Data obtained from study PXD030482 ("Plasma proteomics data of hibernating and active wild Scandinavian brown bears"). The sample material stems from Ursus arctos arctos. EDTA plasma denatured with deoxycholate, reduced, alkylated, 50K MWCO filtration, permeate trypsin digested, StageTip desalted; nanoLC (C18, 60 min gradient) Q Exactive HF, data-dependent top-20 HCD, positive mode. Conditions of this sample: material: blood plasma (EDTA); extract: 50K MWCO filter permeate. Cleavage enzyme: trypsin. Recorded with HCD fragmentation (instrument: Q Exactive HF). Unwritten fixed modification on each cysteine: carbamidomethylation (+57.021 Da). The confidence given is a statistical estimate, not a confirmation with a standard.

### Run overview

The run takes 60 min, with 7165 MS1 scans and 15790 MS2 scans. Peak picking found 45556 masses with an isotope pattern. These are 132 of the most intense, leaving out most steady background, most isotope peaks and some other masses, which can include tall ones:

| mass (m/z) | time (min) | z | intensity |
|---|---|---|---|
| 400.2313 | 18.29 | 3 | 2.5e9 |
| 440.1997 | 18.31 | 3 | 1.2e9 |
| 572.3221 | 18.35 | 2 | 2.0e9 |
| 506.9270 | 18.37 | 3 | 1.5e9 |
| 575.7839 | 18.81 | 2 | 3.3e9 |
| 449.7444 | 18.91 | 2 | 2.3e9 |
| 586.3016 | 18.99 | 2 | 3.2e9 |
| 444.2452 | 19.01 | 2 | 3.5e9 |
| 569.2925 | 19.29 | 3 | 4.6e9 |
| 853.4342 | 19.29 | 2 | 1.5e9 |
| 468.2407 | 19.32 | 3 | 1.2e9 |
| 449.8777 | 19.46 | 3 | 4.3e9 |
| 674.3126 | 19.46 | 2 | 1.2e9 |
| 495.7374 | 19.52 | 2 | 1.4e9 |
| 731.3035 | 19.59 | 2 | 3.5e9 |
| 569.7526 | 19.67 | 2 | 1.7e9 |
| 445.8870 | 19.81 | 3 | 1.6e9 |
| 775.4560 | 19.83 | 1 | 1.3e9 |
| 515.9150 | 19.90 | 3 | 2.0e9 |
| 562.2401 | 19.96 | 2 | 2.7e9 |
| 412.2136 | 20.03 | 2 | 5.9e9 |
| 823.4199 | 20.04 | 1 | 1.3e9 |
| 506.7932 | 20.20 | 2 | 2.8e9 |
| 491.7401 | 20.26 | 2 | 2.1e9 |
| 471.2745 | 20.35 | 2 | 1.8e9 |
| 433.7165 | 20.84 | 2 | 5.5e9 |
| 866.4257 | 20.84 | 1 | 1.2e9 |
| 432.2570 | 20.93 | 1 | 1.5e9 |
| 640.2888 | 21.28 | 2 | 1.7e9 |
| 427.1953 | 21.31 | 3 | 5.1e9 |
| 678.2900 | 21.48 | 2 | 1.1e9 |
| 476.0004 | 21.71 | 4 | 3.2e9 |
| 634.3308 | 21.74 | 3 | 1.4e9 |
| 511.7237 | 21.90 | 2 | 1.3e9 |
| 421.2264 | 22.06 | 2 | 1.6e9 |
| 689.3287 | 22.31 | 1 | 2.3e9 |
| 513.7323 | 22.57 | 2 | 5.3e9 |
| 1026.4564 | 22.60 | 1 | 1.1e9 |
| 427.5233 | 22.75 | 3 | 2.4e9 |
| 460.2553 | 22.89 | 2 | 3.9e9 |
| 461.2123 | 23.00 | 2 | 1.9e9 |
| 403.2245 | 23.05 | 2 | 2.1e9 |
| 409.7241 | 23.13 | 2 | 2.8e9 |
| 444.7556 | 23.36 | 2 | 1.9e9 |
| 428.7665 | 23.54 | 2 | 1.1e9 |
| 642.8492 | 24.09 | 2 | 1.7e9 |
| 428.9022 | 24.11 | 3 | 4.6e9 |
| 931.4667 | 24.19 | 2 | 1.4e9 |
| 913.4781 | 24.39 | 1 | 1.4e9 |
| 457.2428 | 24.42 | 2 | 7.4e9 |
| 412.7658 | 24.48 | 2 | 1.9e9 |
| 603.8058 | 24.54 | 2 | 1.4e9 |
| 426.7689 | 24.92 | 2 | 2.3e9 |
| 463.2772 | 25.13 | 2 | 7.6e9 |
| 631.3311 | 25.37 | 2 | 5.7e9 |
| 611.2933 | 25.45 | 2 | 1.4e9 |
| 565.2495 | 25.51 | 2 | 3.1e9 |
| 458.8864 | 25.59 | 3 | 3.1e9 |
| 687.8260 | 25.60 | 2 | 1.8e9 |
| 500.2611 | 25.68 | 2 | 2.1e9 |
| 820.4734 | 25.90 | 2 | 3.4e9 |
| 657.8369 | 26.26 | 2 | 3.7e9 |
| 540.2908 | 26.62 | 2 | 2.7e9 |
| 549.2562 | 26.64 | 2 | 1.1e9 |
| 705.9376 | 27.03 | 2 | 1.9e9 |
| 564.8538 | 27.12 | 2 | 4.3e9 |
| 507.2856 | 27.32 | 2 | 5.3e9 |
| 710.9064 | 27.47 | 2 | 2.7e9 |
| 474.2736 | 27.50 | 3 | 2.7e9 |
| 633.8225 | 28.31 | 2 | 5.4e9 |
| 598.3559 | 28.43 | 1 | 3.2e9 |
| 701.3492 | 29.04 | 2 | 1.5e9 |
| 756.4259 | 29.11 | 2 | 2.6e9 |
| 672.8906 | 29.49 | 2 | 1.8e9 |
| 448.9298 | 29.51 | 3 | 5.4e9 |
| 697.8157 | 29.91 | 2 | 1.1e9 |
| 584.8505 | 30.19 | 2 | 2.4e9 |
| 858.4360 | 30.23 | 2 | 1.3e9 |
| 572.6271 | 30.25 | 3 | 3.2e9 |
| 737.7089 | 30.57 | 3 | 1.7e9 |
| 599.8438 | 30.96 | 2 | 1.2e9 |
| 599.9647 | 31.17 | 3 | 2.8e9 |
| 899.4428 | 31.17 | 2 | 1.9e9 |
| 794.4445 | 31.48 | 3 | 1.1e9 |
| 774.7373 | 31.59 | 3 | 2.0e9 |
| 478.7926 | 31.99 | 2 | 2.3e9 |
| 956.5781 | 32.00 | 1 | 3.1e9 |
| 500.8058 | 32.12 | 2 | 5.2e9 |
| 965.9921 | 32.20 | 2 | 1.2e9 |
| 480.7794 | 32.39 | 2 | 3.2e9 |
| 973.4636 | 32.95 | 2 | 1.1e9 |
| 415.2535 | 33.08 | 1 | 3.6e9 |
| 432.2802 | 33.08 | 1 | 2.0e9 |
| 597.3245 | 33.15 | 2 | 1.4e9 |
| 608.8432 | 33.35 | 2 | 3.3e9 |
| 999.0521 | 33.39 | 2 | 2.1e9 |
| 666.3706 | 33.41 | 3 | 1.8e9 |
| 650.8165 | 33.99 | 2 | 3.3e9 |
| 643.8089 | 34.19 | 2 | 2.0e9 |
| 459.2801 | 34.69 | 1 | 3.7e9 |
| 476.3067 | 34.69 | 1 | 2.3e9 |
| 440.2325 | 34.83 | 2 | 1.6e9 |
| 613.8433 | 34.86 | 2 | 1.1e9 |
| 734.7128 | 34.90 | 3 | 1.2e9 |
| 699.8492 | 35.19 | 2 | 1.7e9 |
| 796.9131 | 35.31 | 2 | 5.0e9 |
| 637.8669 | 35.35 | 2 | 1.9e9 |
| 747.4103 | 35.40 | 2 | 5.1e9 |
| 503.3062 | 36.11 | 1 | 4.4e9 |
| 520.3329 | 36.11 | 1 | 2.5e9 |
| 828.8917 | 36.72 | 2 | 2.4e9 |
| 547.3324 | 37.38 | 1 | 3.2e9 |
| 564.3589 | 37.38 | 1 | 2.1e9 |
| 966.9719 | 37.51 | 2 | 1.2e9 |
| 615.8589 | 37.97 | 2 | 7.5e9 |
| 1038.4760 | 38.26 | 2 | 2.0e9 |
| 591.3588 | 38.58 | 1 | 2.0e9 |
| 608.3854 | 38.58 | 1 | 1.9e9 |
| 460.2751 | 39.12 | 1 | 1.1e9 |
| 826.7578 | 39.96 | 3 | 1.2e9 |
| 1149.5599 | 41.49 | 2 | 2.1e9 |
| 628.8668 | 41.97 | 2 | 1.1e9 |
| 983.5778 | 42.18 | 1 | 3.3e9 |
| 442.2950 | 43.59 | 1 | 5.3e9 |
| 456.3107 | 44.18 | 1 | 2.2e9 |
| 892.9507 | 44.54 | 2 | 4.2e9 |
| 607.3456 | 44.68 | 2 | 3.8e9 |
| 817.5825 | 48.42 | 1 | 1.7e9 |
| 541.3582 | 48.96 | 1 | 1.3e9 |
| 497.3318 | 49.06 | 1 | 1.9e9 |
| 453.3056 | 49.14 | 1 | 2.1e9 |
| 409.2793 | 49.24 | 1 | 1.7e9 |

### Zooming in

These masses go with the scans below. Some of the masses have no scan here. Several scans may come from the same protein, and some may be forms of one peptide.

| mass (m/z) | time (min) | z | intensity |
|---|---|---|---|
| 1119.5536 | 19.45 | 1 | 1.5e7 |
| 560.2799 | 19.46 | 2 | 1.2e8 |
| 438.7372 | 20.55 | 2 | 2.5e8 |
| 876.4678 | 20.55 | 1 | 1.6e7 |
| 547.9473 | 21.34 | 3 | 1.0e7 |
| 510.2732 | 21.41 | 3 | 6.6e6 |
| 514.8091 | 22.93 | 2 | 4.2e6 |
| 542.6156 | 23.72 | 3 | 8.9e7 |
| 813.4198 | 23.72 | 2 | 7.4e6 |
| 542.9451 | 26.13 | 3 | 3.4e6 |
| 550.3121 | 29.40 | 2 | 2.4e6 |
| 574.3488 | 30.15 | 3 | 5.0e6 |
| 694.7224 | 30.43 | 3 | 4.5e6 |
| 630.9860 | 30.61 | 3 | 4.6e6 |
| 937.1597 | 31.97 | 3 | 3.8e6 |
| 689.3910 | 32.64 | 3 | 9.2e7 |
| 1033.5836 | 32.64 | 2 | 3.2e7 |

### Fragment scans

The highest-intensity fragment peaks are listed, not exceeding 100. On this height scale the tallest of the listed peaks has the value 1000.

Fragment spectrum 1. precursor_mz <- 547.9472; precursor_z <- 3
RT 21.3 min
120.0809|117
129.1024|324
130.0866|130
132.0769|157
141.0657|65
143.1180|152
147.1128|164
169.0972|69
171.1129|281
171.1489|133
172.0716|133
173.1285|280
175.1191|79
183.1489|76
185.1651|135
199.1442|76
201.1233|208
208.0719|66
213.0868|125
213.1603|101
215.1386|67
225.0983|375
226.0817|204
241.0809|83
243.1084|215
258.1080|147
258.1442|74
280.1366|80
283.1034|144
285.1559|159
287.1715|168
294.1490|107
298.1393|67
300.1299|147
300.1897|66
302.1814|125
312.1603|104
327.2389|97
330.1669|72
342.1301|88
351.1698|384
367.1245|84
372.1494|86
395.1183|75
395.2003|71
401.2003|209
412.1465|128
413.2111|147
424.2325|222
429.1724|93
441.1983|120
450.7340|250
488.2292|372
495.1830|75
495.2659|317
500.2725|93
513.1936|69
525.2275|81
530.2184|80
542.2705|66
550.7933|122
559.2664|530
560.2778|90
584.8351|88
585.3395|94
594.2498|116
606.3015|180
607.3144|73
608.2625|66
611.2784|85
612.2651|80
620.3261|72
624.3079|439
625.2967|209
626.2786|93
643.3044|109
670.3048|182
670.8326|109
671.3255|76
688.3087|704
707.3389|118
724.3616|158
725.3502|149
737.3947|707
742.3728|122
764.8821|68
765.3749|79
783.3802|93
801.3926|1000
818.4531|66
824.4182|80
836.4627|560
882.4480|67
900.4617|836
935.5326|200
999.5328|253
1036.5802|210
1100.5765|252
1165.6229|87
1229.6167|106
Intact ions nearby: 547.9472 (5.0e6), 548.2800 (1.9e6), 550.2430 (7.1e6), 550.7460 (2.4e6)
Annotation: 147.1128 [y1 +K]; 294.1490 [y2 +M[+15.9949]]; 351.1698 [y3 +G]; 488.2292 [y4 +H]; 559.2664 [y5 +A]; 280.1366 [y5++]; 688.3087 [y6 +E]; 801.3926 [y7 +L]; 401.2003 [y7++]; 900.4617 [y8 +V]; 450.7340 [y8++]; 999.5328 [y9 +V]; 500.2725 [y9++]; 1100.5765 [y10 +T]; 550.7933 [y10++]; 1229.6167 [y11 +E]; 764.8821 [y14++ +GNQ]; 171.1129 [b2 +LG]; 285.1559 [b3 +N]; 413.2111 [b4 +Q]; 643.3044 [b6 +ET]; 742.3728 [b7 +V]; 129.1024 [y1-H2O]; 130.0866 [y1-NH3]; 287.1715 [y3-CH4SO]; 424.2325 [y4-CH4SO]; 495.2659 [y5-CH4SO]; 624.3079 [y6-CH4SO]; 670.3048 [y6-H2O]; 737.3947 [y7-CH4SO]; 783.3802 [y7-H2O]; 836.4627 [y8-CH4SO]; 882.4480 [y8-H2O]; 935.5326 [y9-CH4SO]; 1036.5802 [y10-CH4SO]; 1165.6229 [y11-CH4SO]; 670.8326 [y12-NH3++]; 395.2003 [b4-H2O]; 525.2275 [b5-NH3]; 625.2967 [b6-H2O]; 626.2786 [b6-NH3]; 724.3616 [b7-H2O]; 725.3502 [b7-NH3]; 824.4182 [b8-NH3]; 143.1180 [a2]; 542.2705 [p-NH3+++]; 171.1489 [internal-VV-CO]; 172.0716 [internal-GN]; 173.1285 [internal-TV-CO]; 185.1651 [internal-VL-CO]; 199.1442 [internal-VV]; 201.1233 [internal-TV]; 213.1603 [internal-VL]; 243.1084 [internal-NQ]; 258.1080 [internal-QE]; 300.1299 [internal-GNQ]; 300.1897 [internal-TVV]; 330.1669 [internal-ETV]; 372.1494 [internal-NQE]; 429.1724 [internal-GNQE]
Possible peptides: {"LGNQETVVLEAHGM[+15.9949]K": 0.99}

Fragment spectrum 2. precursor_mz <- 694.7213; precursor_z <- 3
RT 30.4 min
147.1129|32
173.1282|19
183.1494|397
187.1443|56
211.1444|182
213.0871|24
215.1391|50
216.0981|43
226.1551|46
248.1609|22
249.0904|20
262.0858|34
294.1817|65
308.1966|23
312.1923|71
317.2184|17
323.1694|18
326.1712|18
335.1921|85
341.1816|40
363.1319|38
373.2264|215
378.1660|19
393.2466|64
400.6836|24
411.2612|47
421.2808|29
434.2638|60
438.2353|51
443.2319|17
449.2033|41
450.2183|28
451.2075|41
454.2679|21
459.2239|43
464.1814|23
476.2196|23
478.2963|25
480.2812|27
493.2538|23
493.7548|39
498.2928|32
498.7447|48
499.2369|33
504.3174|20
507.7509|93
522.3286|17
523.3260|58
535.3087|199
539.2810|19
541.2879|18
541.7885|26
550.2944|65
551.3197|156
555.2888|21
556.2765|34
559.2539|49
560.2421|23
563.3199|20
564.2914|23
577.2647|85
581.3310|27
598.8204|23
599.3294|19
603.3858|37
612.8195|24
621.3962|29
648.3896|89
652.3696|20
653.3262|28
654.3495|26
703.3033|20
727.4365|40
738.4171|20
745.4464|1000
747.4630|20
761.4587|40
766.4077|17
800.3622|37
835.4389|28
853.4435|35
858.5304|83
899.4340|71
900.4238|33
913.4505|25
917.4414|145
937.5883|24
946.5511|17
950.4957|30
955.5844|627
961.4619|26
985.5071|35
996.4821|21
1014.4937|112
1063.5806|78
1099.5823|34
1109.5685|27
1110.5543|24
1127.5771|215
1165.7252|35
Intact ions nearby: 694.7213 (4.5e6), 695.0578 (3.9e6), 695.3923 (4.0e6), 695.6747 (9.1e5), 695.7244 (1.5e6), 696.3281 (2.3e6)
Annotation: 147.1129 [y1 +K]; 248.1609 [y2 +T]; 335.1921 [y3 +S]; 434.2638 [y4 +V]; 535.3087 [y5 +T]; 648.3896 [y6 +I]; 745.4464 [y7 +P]; 373.2264 [y7++]; 858.5304 [y8 +L]; 955.5844 [y9 +P]; 478.2963 [y9++]; 1165.7252 [y11 +PL]; 215.1391 [b2 +LT]; 476.2196 [b4 +M[+15.9949]N]; 577.2647 [b5 +T]; 917.4414 [b8 +PKD]; 459.2239 [b8++]; 1014.4937 [b9 +P]; 507.7509 [b9++]; 1127.5771 [b10 +L]; 564.2914 [b10++]; 612.8195 [b11++ +P]; 727.4365 [y7-H2O]; 559.2539 [b5-H2O]; 560.2421 [b5-NH3]; 738.4171 [b7-CH4SO]; 853.4435 [b8-CH4SO]; 899.4340 [b8-H2O]; 450.2183 [b8-H2O++]; 950.4957 [b9-CH4SO]; 996.4821 [b9-H2O]; 498.7447 [b9-H2O++]; 499.2369 [b9-NH3++]; 1063.5806 [b10-CH4SO]; 1109.5685 [b10-H2O]; 1110.5543 [b10-NH3]; 555.2888 [b10-H2O++]; 187.1443 [a2]; 1099.5823 [a10]; 183.1494 [internal-PL-CO]; 211.1444 [internal-PL]; 213.0871 [internal-DP]; 216.0981 [internal-NT]; 226.1551 [internal-PK]; 249.0904 [internal-TM[+15.9949]]; 262.0858 [internal-M[+15.9949]N]; 294.1817 [internal-PIT-H2O]; 308.1966 [internal-PLP]; 312.1923 [internal-PIT]; 326.1712 [internal-DPL]; 341.1816 [internal-PKD]; 363.1319 [internal-TM[+15.9949]N]; 411.2612 [internal-PITV]; 421.2808 [internal-PLPL]; 438.2353 [internal-PKDP]; 454.2679 [internal-KDPL]; 464.1814 [internal-TM[+15.9949]NT]; 498.2928 [internal-PITVS]; 522.3286 [internal-PLPIT]; 551.3197 [internal-PKDPL]; 621.3962 [internal-PLPITV]
Possible peptides: {"LTM[+15.9949]NTPKDPLPLPITVSTK": 0.99}

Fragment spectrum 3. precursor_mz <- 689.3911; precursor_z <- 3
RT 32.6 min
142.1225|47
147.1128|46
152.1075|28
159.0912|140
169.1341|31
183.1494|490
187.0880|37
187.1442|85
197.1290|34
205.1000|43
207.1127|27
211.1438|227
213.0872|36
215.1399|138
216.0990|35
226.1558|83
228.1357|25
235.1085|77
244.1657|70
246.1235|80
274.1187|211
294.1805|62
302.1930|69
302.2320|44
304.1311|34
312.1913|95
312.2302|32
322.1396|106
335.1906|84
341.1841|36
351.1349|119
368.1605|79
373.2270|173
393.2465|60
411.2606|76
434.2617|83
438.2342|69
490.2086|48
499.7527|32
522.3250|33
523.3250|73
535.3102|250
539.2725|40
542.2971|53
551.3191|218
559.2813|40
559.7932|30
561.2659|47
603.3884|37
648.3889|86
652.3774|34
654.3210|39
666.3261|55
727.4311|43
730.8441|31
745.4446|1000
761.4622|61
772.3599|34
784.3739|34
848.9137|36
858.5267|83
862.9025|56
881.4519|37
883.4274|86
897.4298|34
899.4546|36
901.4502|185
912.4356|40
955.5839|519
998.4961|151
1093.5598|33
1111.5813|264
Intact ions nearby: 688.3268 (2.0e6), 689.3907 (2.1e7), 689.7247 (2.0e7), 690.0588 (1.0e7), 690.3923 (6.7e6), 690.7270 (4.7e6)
Against scan 2, the neutral mass is about 15.99 Da lighter. Shared peaks include scan 2's y3, y4, y5, y6, y7, y7++, y8 and y9. Moved by the same mass, divided by the ion's charge: that scan's b5 to 561.2659, b8 to 901.4502, b9 to 998.4961, b9++ to 499.7527, b10 to 1111.5813.
Annotation: 147.1128 [y1 +K]; 335.1906 [y3 +ST]; 434.2617 [y4 +V]; 535.3102 [y5 +T]; 648.3889 [y6 +I]; 745.4446 [y7 +P]; 373.2270 [y7++]; 858.5267 [y8 +L]; 955.5839 [y9 +P]; 215.1399 [b2 +LT]; 561.2659 [b5 +MNT]; 901.4502 [b8 +PKD]; 998.4961 [b9 +P]; 499.7527 [b9++]; 1111.5813 [b10 +L]; 727.4311 [y7-H2O]; 197.1290 [b2-H2O]; 883.4274 [b8-H2O]; 1093.5598 [b10-H2O]; 187.1442 [a2]; 183.1494 [internal-PL-CO]; 211.1438 [internal-PL]; 213.0872 [internal-DP]; 216.0990 [internal-NT]; 226.1558 [internal-PK]; 294.1805 [internal-PIT-H2O]; 312.1913 [internal-PIT]; 341.1841 [internal-PKD]; 411.2606 [internal-PITV]; 438.2342 [internal-PKDP]; 522.3250 [internal-PLPIT]; 551.3191 [internal-PKDPL]
Possible peptides: {"LTMNTPKDPLPLPITVSTK": 0.99}

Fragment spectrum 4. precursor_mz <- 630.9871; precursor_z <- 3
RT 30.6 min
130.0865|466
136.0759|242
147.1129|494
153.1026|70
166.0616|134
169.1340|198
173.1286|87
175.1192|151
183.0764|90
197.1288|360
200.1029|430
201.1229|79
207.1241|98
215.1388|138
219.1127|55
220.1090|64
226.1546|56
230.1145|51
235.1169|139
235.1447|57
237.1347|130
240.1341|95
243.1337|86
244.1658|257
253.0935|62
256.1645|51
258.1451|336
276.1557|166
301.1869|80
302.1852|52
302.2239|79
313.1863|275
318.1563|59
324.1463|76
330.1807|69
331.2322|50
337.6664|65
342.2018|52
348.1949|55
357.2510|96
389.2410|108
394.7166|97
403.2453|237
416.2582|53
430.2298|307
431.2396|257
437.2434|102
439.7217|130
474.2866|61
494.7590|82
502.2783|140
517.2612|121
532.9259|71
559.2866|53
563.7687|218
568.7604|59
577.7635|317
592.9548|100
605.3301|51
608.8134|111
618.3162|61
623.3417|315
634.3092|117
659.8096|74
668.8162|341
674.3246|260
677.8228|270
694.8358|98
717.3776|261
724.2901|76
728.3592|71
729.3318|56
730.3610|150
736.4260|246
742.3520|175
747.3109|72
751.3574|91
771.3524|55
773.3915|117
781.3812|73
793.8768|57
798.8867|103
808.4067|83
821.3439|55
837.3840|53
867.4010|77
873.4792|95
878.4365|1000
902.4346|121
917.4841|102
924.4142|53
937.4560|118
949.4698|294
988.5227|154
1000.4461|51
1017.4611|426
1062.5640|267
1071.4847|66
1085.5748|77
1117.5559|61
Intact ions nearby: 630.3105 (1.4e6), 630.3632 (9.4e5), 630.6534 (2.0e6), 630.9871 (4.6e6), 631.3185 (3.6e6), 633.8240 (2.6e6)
Annotation: 147.1129 [y1 +K]; 276.1557 [y2 +E]; 430.2298 [y4 +PG]; 517.2612 [y5 +S]; 717.3776 [y7 +SL]; 917.4841 [y9 +SL]; 988.5227 [y10 +A]; 1085.5748 [y11 +P]; 243.1337 [b2 +EI]; 342.2018 [b3 +V]; 902.4346 [b8]; 130.0865 [y1-NH3]; 258.1451 [y2-H2O]; 215.1388 [a2]
Possible peptides: {"EIVM[+15.9949]TQSPASLSLSPGEK via the M+1 peak": 0.75, "EIVM[+15.9949]TQ[+0.9840]SPASLSLSPGEK": 0.10}

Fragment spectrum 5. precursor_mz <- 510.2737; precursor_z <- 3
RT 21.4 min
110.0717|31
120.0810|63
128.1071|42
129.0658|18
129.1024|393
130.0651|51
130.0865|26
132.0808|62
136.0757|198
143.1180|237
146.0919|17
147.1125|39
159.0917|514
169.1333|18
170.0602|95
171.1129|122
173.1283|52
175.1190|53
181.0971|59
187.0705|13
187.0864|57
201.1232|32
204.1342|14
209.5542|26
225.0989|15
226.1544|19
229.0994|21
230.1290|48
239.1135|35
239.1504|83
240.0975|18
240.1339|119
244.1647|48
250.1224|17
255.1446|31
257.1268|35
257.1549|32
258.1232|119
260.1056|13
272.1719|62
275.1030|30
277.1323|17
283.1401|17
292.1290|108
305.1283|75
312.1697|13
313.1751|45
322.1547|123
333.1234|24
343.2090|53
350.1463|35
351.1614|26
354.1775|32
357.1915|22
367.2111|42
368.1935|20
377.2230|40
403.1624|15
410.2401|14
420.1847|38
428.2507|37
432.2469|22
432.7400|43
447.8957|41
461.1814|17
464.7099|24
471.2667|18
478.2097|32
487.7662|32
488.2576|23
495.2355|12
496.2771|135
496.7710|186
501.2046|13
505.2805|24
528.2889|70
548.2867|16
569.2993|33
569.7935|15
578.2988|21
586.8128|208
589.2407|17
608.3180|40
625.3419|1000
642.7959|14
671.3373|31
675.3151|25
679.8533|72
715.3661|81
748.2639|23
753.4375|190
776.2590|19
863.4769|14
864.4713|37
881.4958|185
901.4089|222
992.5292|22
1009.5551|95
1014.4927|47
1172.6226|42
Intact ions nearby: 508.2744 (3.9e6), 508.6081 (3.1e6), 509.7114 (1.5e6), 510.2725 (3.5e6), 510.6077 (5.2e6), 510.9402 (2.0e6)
Annotation: 175.1190 [y1 +R]; 272.1719 [y2 +P]; 343.2090 [y3 +A]; 471.2667 [y4 +Q]; 528.2889 [y5 +G]; 625.3419 [y6 +P]; 313.1751 [y6++]; 753.4375 [y7 +K]; 377.2230 [y7++]; 881.4958 [y8 +Q]; 1009.5551 [y9 +Q]; 505.2805 [y9++]; 1172.6226 [y10 +Y]; 586.8128 [y10++]; 679.8533 [y11++ +W]; 715.3661 [y12++ +A]; 171.1129 [b2 +VA]; 357.1915 [b3 +W]; 255.1446 [y2-NH3]; 608.3180 [y6-NH3]; 864.4713 [y8-NH3]; 432.7400 [y8-NH3++]; 992.5292 [y9-NH3]; 496.7710 [y9-NH3++]; 578.2988 [y10-NH3++]; 671.3373 [y11-NH3++]; 143.1180 [a2]; 226.1544 [internal-KP]; 230.1290 [internal-AW-CO]; 257.1268 [internal-QQ]; 258.1232 [internal-AW]; 283.1401 [internal-PGQ]; 292.1290 [internal-YQ]; 354.1775 [internal-PGQA]; 420.1847 [internal-YQQ]; 478.2097 [internal-WYQ]; 548.2867 [internal-YQQK]; 136.0757 [immonium Y]; 159.0917 [immonium W]
Possible peptides: {"VAWYQQKPGQAPR": 0.99}

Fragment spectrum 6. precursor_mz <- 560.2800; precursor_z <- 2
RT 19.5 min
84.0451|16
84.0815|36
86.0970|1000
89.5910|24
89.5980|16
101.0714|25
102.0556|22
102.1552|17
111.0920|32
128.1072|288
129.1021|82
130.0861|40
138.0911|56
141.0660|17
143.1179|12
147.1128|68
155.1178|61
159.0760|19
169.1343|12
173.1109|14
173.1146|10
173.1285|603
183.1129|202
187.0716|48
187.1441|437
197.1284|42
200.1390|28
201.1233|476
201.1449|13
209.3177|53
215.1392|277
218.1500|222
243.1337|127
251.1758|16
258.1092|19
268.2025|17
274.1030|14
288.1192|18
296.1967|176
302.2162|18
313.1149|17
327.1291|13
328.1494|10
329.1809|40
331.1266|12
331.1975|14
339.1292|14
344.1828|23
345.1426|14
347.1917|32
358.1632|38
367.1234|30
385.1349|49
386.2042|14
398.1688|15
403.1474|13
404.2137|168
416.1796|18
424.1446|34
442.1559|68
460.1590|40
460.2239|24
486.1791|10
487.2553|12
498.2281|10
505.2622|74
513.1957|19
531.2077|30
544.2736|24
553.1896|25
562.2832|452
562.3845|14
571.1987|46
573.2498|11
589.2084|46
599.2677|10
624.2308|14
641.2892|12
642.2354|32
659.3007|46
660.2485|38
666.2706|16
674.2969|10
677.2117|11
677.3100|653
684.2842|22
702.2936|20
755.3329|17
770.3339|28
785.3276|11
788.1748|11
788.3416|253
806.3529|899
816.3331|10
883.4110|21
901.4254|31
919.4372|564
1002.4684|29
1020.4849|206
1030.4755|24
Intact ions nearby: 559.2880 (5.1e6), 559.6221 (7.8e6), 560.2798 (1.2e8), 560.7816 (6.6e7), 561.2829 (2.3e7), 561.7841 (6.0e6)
Annotation: 147.1128 [y1 +K]; 218.1500 [y2 +A]; 347.1917 [y3 +E]; 404.2137 [y4 +G]; 505.2622 [y5 +T]; 562.2832 [y6 +G]; 677.3100 [y7 +D]; 806.3529 [y8 +E]; 919.4372 [y9 +I]; 460.2239 [y9++]; 1020.4849 [y10 +T]; 201.1233 [b2 +VT]; 129.1021 [y1-H2O]; 130.0861 [y1-NH3]; 200.1390 [y2-H2O]; 329.1809 [y3-H2O]; 386.2042 [y4-H2O]; 487.2553 [y5-H2O]; 544.2736 [y6-H2O]; 659.3007 [y7-H2O]; 788.3416 [y8-H2O]; 901.4254 [y9-H2O]; 1002.4684 [y10-H2O]; 183.1129 [b2-H2O]; 296.1967 [b3-H2O]; 173.1285 [a2]; 141.0660 [internal-GT-H2O]; 159.0760 [internal-GT]; 187.0716 [internal-GE]; 187.1441 [internal-TI-CO]; 197.1284 [internal-TI-H2O]; 215.1392 [internal-TI]; 243.1337 [internal-IE]; 258.1092 [internal-GEA]; 274.1030 [internal-DGT]; 288.1192 [internal-TGE]; 331.1266 [internal-DGTG]; 344.1828 [internal-TIE]; 345.1426 [internal-GTGE]; 358.1632 [internal-IED]; 403.1474 [internal-EDGT]; 84.0451 [immonium E-H2O]; 84.0815 [immonium K-NH3]; 86.0970 [immonium L/I]; 102.0556 [immonium E]
Possible peptides: {"VTIEDGTGEAK": 0.99}

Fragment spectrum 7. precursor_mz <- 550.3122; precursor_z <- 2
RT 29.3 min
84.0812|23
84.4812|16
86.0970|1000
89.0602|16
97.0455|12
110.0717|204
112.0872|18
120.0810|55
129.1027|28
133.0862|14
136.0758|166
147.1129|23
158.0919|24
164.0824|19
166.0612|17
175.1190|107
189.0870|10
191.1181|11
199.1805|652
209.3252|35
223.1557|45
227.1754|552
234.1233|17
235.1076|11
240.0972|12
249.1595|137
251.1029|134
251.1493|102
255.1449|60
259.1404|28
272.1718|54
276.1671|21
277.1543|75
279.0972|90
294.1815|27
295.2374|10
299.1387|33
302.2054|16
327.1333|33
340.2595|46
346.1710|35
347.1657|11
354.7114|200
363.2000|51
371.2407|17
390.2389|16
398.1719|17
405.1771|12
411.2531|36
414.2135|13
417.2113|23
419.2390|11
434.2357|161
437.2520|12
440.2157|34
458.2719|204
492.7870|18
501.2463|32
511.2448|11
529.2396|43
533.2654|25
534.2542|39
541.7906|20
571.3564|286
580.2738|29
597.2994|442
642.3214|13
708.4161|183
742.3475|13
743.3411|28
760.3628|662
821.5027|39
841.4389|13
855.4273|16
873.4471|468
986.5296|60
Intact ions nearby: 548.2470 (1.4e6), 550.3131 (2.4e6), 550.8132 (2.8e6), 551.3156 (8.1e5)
Annotation: no assignments
Possible peptides: unknown

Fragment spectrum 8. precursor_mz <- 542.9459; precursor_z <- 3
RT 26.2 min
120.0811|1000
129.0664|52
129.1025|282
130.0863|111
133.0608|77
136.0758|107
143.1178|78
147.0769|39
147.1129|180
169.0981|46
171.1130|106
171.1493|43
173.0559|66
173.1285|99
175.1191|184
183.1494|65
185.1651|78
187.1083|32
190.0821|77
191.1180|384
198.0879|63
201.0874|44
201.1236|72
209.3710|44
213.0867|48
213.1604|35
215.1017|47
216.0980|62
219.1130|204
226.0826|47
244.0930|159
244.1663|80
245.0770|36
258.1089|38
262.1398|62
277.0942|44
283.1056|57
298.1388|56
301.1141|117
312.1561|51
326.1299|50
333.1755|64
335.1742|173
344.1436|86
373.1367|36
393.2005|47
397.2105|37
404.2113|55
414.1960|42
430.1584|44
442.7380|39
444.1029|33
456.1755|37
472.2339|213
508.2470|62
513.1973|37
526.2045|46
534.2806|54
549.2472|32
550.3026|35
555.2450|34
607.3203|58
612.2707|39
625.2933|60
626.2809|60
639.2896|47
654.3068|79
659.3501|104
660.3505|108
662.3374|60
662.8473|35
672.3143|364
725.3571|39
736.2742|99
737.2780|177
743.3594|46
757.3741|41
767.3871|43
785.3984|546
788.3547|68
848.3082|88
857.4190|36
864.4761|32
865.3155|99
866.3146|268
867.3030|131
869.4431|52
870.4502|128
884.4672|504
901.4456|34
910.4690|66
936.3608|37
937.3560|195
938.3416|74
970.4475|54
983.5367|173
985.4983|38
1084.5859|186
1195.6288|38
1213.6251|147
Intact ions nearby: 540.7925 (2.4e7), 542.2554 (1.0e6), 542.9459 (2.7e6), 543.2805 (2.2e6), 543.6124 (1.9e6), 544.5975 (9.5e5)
Compared with scan 1, the neutral mass is about 15.00 Da lighter. Recurring here: that scan's b2 and y1. Shifted by that mass, divided by the ion's charge: scan 1's y14++ to 757.3741.
Annotation: 147.1129 [y1 +K]; 335.1742 [y3 +GM]; 472.2339 [y4 +H]; 672.3143 [y6 +EA]; 785.3984 [y7 +L]; 393.2005 [y7++]; 884.4672 [y8 +V]; 442.7380 [y8++]; 983.5367 [y9 +V]; 1084.5859 [y10 +T]; 1213.6251 [y11 +E]; 607.3203 [y11++]; 757.3741 [y14++ +GN[+0.9840]Q]; 171.1130 [b2 +LG]; 414.1960 [b4 +N[+0.9840]Q]; 743.3594 [b7 +ETV]; 129.1025 [y1-H2O]; 130.0863 [y1-NH3]; 654.3068 [y6-H2O]; 767.3871 [y7-H2O]; 534.2806 [y10-NH3++]; 662.3374 [y12-H2O++]; 626.2809 [b6-H2O]; 143.1178 [a2]; 301.1141 [internal-GN[+0.9840]Q]; 326.1299 [internal-HGM]; 373.1367 [internal-N[+0.9840]QE]; 430.1584 [internal-GN[+0.9840]QE]
Possible peptides: {"LGN[+0.9840]QETVVLEAHGMK": 0.85, "LGNQ[+0.9840]ETVVLEAHGMK": 0.10}

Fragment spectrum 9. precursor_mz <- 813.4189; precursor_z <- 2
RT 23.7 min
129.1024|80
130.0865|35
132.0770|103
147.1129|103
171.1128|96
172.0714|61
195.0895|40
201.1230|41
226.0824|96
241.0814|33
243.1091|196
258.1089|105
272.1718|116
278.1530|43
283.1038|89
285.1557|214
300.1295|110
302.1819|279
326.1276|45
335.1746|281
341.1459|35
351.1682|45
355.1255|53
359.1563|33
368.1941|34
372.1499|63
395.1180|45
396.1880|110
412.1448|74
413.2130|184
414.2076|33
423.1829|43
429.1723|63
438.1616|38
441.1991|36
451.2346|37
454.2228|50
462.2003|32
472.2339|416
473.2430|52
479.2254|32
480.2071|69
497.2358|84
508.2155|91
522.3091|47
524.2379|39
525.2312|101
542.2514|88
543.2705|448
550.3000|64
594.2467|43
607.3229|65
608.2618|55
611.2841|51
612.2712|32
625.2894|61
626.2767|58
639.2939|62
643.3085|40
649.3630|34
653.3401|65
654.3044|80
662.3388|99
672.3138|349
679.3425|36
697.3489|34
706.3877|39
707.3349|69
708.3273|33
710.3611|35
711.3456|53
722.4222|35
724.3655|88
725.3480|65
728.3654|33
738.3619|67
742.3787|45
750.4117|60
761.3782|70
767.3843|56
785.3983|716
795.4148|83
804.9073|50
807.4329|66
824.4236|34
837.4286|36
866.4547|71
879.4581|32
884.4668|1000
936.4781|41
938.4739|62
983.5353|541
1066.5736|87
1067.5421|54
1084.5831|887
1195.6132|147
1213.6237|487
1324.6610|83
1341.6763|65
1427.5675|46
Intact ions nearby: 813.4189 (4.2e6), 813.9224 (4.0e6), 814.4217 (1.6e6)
Against scan 8, the neutral mass is about 0.99 Da lighter. Shared peaks include scan 8's y3, y4, y6, y7, y8, y9, y10 and y11. Shifted by that mass: that scan's b4 to 413.2130, b7 to 742.3787.
Annotation: 147.1129 [y1 +K]; 278.1530 [y2 +M]; 335.1746 [y3 +G]; 472.2339 [y4 +H]; 543.2705 [y5 +A]; 672.3138 [y6 +E]; 785.3983 [y7 +L]; 884.4668 [y8 +V]; 983.5353 [y9 +V]; 1084.5831 [y10 +T]; 1213.6237 [y11 +E]; 1341.6763 [y12 +Q]; 728.3654 [y13++ +N]; 171.1128 [b2 +LG]; 285.1557 [b3 +N]; 413.2130 [b4 +Q]; 542.2514 [b5 +E]; 643.3085 [b6 +T]; 742.3787 [b7 +V]; 129.1024 [y1-H2O]; 130.0865 [y1-NH3]; 454.2228 [y4-H2O]; 654.3044 [y6-H2O]; 767.3843 [y7-H2O]; 866.4547 [y8-H2O]; 1066.5736 [y10-H2O]; 1195.6132 [y11-H2O]; 1324.6610 [y12-NH3]; 662.3388 [y12-H2O++]; 396.1880 [b4-NH3]; 525.2312 [b5-NH3]; 625.2894 [b6-H2O]; 626.2767 [b6-NH3]; 724.3655 [b7-H2O]; 725.3480 [b7-NH3]; 804.9073 [p-NH3++]; 172.0714 [internal-GN]; 195.0895 [internal-HG]; 201.1230 [internal-TV]; 243.1091 [internal-NQ]; 258.1089 [internal-QE]; 300.1295 [internal-GNQ]; 326.1276 [internal-HGM]; 341.1459 [internal-QET-H2O]; 359.1563 [internal-QET]; 372.1499 [internal-NQE]; 429.1723 [internal-GNQE]
Possible peptides: {"LGNQETVVLEAHGMK": 0.99}

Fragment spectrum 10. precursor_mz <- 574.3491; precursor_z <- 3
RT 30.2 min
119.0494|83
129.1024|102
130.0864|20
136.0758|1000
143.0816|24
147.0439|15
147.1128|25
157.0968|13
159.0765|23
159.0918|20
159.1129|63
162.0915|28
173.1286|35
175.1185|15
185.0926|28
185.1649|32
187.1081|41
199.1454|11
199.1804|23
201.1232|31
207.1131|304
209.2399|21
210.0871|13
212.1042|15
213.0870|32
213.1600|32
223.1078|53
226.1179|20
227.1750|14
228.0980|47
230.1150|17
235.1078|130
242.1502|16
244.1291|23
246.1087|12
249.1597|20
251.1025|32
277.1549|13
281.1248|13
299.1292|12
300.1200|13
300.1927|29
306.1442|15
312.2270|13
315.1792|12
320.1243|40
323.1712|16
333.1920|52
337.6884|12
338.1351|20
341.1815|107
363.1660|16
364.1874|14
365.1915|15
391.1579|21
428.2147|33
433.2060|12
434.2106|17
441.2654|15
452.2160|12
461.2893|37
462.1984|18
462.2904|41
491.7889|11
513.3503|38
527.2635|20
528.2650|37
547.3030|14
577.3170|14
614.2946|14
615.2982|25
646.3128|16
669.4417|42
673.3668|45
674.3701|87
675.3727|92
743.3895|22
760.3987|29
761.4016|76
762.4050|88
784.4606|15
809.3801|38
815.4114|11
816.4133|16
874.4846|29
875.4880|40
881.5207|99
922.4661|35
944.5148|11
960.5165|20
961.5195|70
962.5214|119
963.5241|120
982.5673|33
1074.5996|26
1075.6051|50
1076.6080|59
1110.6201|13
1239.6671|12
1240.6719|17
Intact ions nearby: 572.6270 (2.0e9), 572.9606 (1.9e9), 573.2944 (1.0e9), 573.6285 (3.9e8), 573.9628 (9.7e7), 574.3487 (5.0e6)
Annotation: 175.1185 [y1 +R]; 513.3503 [y4 +PIK]; 669.4417 [y6 +GV]; 784.4606 [y7 +D]; 881.5207 [y8 +P]; 441.2654 [y8++]; 982.5673 [y9 +T]; 491.7889 [y9++]; 1110.6201 [y10 +Q]; 187.1081 [b2 +SV]; 300.1927 [b3 +I]; 547.3030 [y10-NH3++]; 159.1129 [a2]
Possible peptides: {"SVIVVLQTPDGVPIKR": 0.90}

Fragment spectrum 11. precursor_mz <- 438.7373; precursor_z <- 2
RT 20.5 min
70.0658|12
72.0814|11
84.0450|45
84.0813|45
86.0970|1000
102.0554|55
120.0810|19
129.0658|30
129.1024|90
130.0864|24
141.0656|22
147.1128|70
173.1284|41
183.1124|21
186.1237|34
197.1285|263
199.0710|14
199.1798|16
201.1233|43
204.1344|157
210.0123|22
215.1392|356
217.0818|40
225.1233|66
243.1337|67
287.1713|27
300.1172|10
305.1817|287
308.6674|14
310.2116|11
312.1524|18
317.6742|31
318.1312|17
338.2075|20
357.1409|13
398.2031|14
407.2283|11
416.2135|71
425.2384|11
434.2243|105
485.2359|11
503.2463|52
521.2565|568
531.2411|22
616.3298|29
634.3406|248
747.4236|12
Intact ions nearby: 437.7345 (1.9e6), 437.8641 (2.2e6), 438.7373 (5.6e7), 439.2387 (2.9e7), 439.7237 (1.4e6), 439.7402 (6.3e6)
Annotation: 147.1128 [y1 +K]; 204.1344 [y2 +G]; 305.1817 [y3 +T]; 434.2243 [y4 +E]; 521.2565 [y5 +S]; 634.3406 [y6 +L]; 317.6742 [y6++]; 747.4236 [y7 +L]; 243.1337 [b2 +EL]; 129.1024 [y1-H2O]; 130.0864 [y1-NH3]; 186.1237 [y2-H2O]; 287.1713 [y3-H2O]; 416.2135 [y4-H2O]; 503.2463 [y5-H2O]; 616.3298 [y6-H2O]; 308.6674 [y6-H2O++]; 225.1233 [b2-H2O]; 338.2075 [b3-H2O]; 425.2384 [b4-H2O]; 102.0554 [a1]; 215.1392 [a2]; 173.1284 [internal-LS-CO]; 183.1124 [internal-LS-H2O]; 199.0710 [internal-SE-H2O]; 201.1233 [internal-LS]; 217.0818 [internal-SE]; 300.1172 [internal-SET-H2O]; 318.1312 [internal-SET]; 84.0450 [immonium E-H2O]; 84.0813 [immonium K-NH3]; 86.0970 [immonium L/I]
Possible peptides: {"ELLSETGK": 0.99}

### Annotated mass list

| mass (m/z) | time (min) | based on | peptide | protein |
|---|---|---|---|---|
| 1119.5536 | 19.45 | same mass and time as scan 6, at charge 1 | VTIEDGTGEAK | Complement C3 (A0A8M1FPW0) |
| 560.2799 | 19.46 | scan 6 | VTIEDGTGEAK | Complement C3 (A0A8M1FPW0) |
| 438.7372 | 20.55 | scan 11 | ELLSETGK | Complement C3 (A0A8M1FPW0) |
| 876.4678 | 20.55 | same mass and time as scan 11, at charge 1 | ELLSETGK | Complement C3 (A0A8M1FPW0) |
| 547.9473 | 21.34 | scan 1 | LGNQETVVLEAHGM[+15.9949]K | Complement C3 (A0A8M1FPW0) |
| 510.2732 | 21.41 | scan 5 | VAWYQQKPGQAPR | Ig-like domain-containing protein (A0A452TS96) |
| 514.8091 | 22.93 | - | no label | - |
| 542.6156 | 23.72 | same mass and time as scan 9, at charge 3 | LGNQETVVLEAHGMK | Complement C3 (A0A8M1FPW0) |
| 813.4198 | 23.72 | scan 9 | LGNQETVVLEAHGMK | Complement C3 (A0A8M1FPW0) |
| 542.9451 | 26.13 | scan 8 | LGN[+0.9840]QETVVLEAHGMK (site uncertain) | Complement C3 (A0A8M1FPW0) |
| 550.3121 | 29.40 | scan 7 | no label | - |
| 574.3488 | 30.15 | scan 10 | SVIVVLQTPDGVPIKR | Complement C3 (A0A8M1FPW0) |
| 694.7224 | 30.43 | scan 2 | LTM[+15.9949]NTPKDPLPLPITVSTK | Complement C3 (A0A8M1FPW0) |
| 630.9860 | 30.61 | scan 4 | EIVM[+15.9949]TQSPASLSLSPGEK via the M+1 peak (uncertain) | Ig-like domain-containing protein (A0A452TS96) |
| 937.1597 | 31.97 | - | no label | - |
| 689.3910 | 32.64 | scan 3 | LTMNTPKDPLPLPITVSTK | Complement C3 (A0A8M1FPW0) |
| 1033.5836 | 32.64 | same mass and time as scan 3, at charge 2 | LTMNTPKDPLPLPITVSTK | Complement C3 (A0A8M1FPW0) |

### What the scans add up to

- Scans 1, 2, 3, 6, 8, 9, 10 and 11: 5 peptides of Complement C3 (C3, A0A8M1FPW0, Ursus maritimus). These scans cover residues 37-51, 96-103, 162-177, 291-301 and 408-426 of its 1663 residues.
- Scans 4 and 5: 2 peptides of Ig-like domain-containing protein (A0A452TS96, Ursus maritimus). These scans cover residues 1-18 and 33-45 of its 97 residues.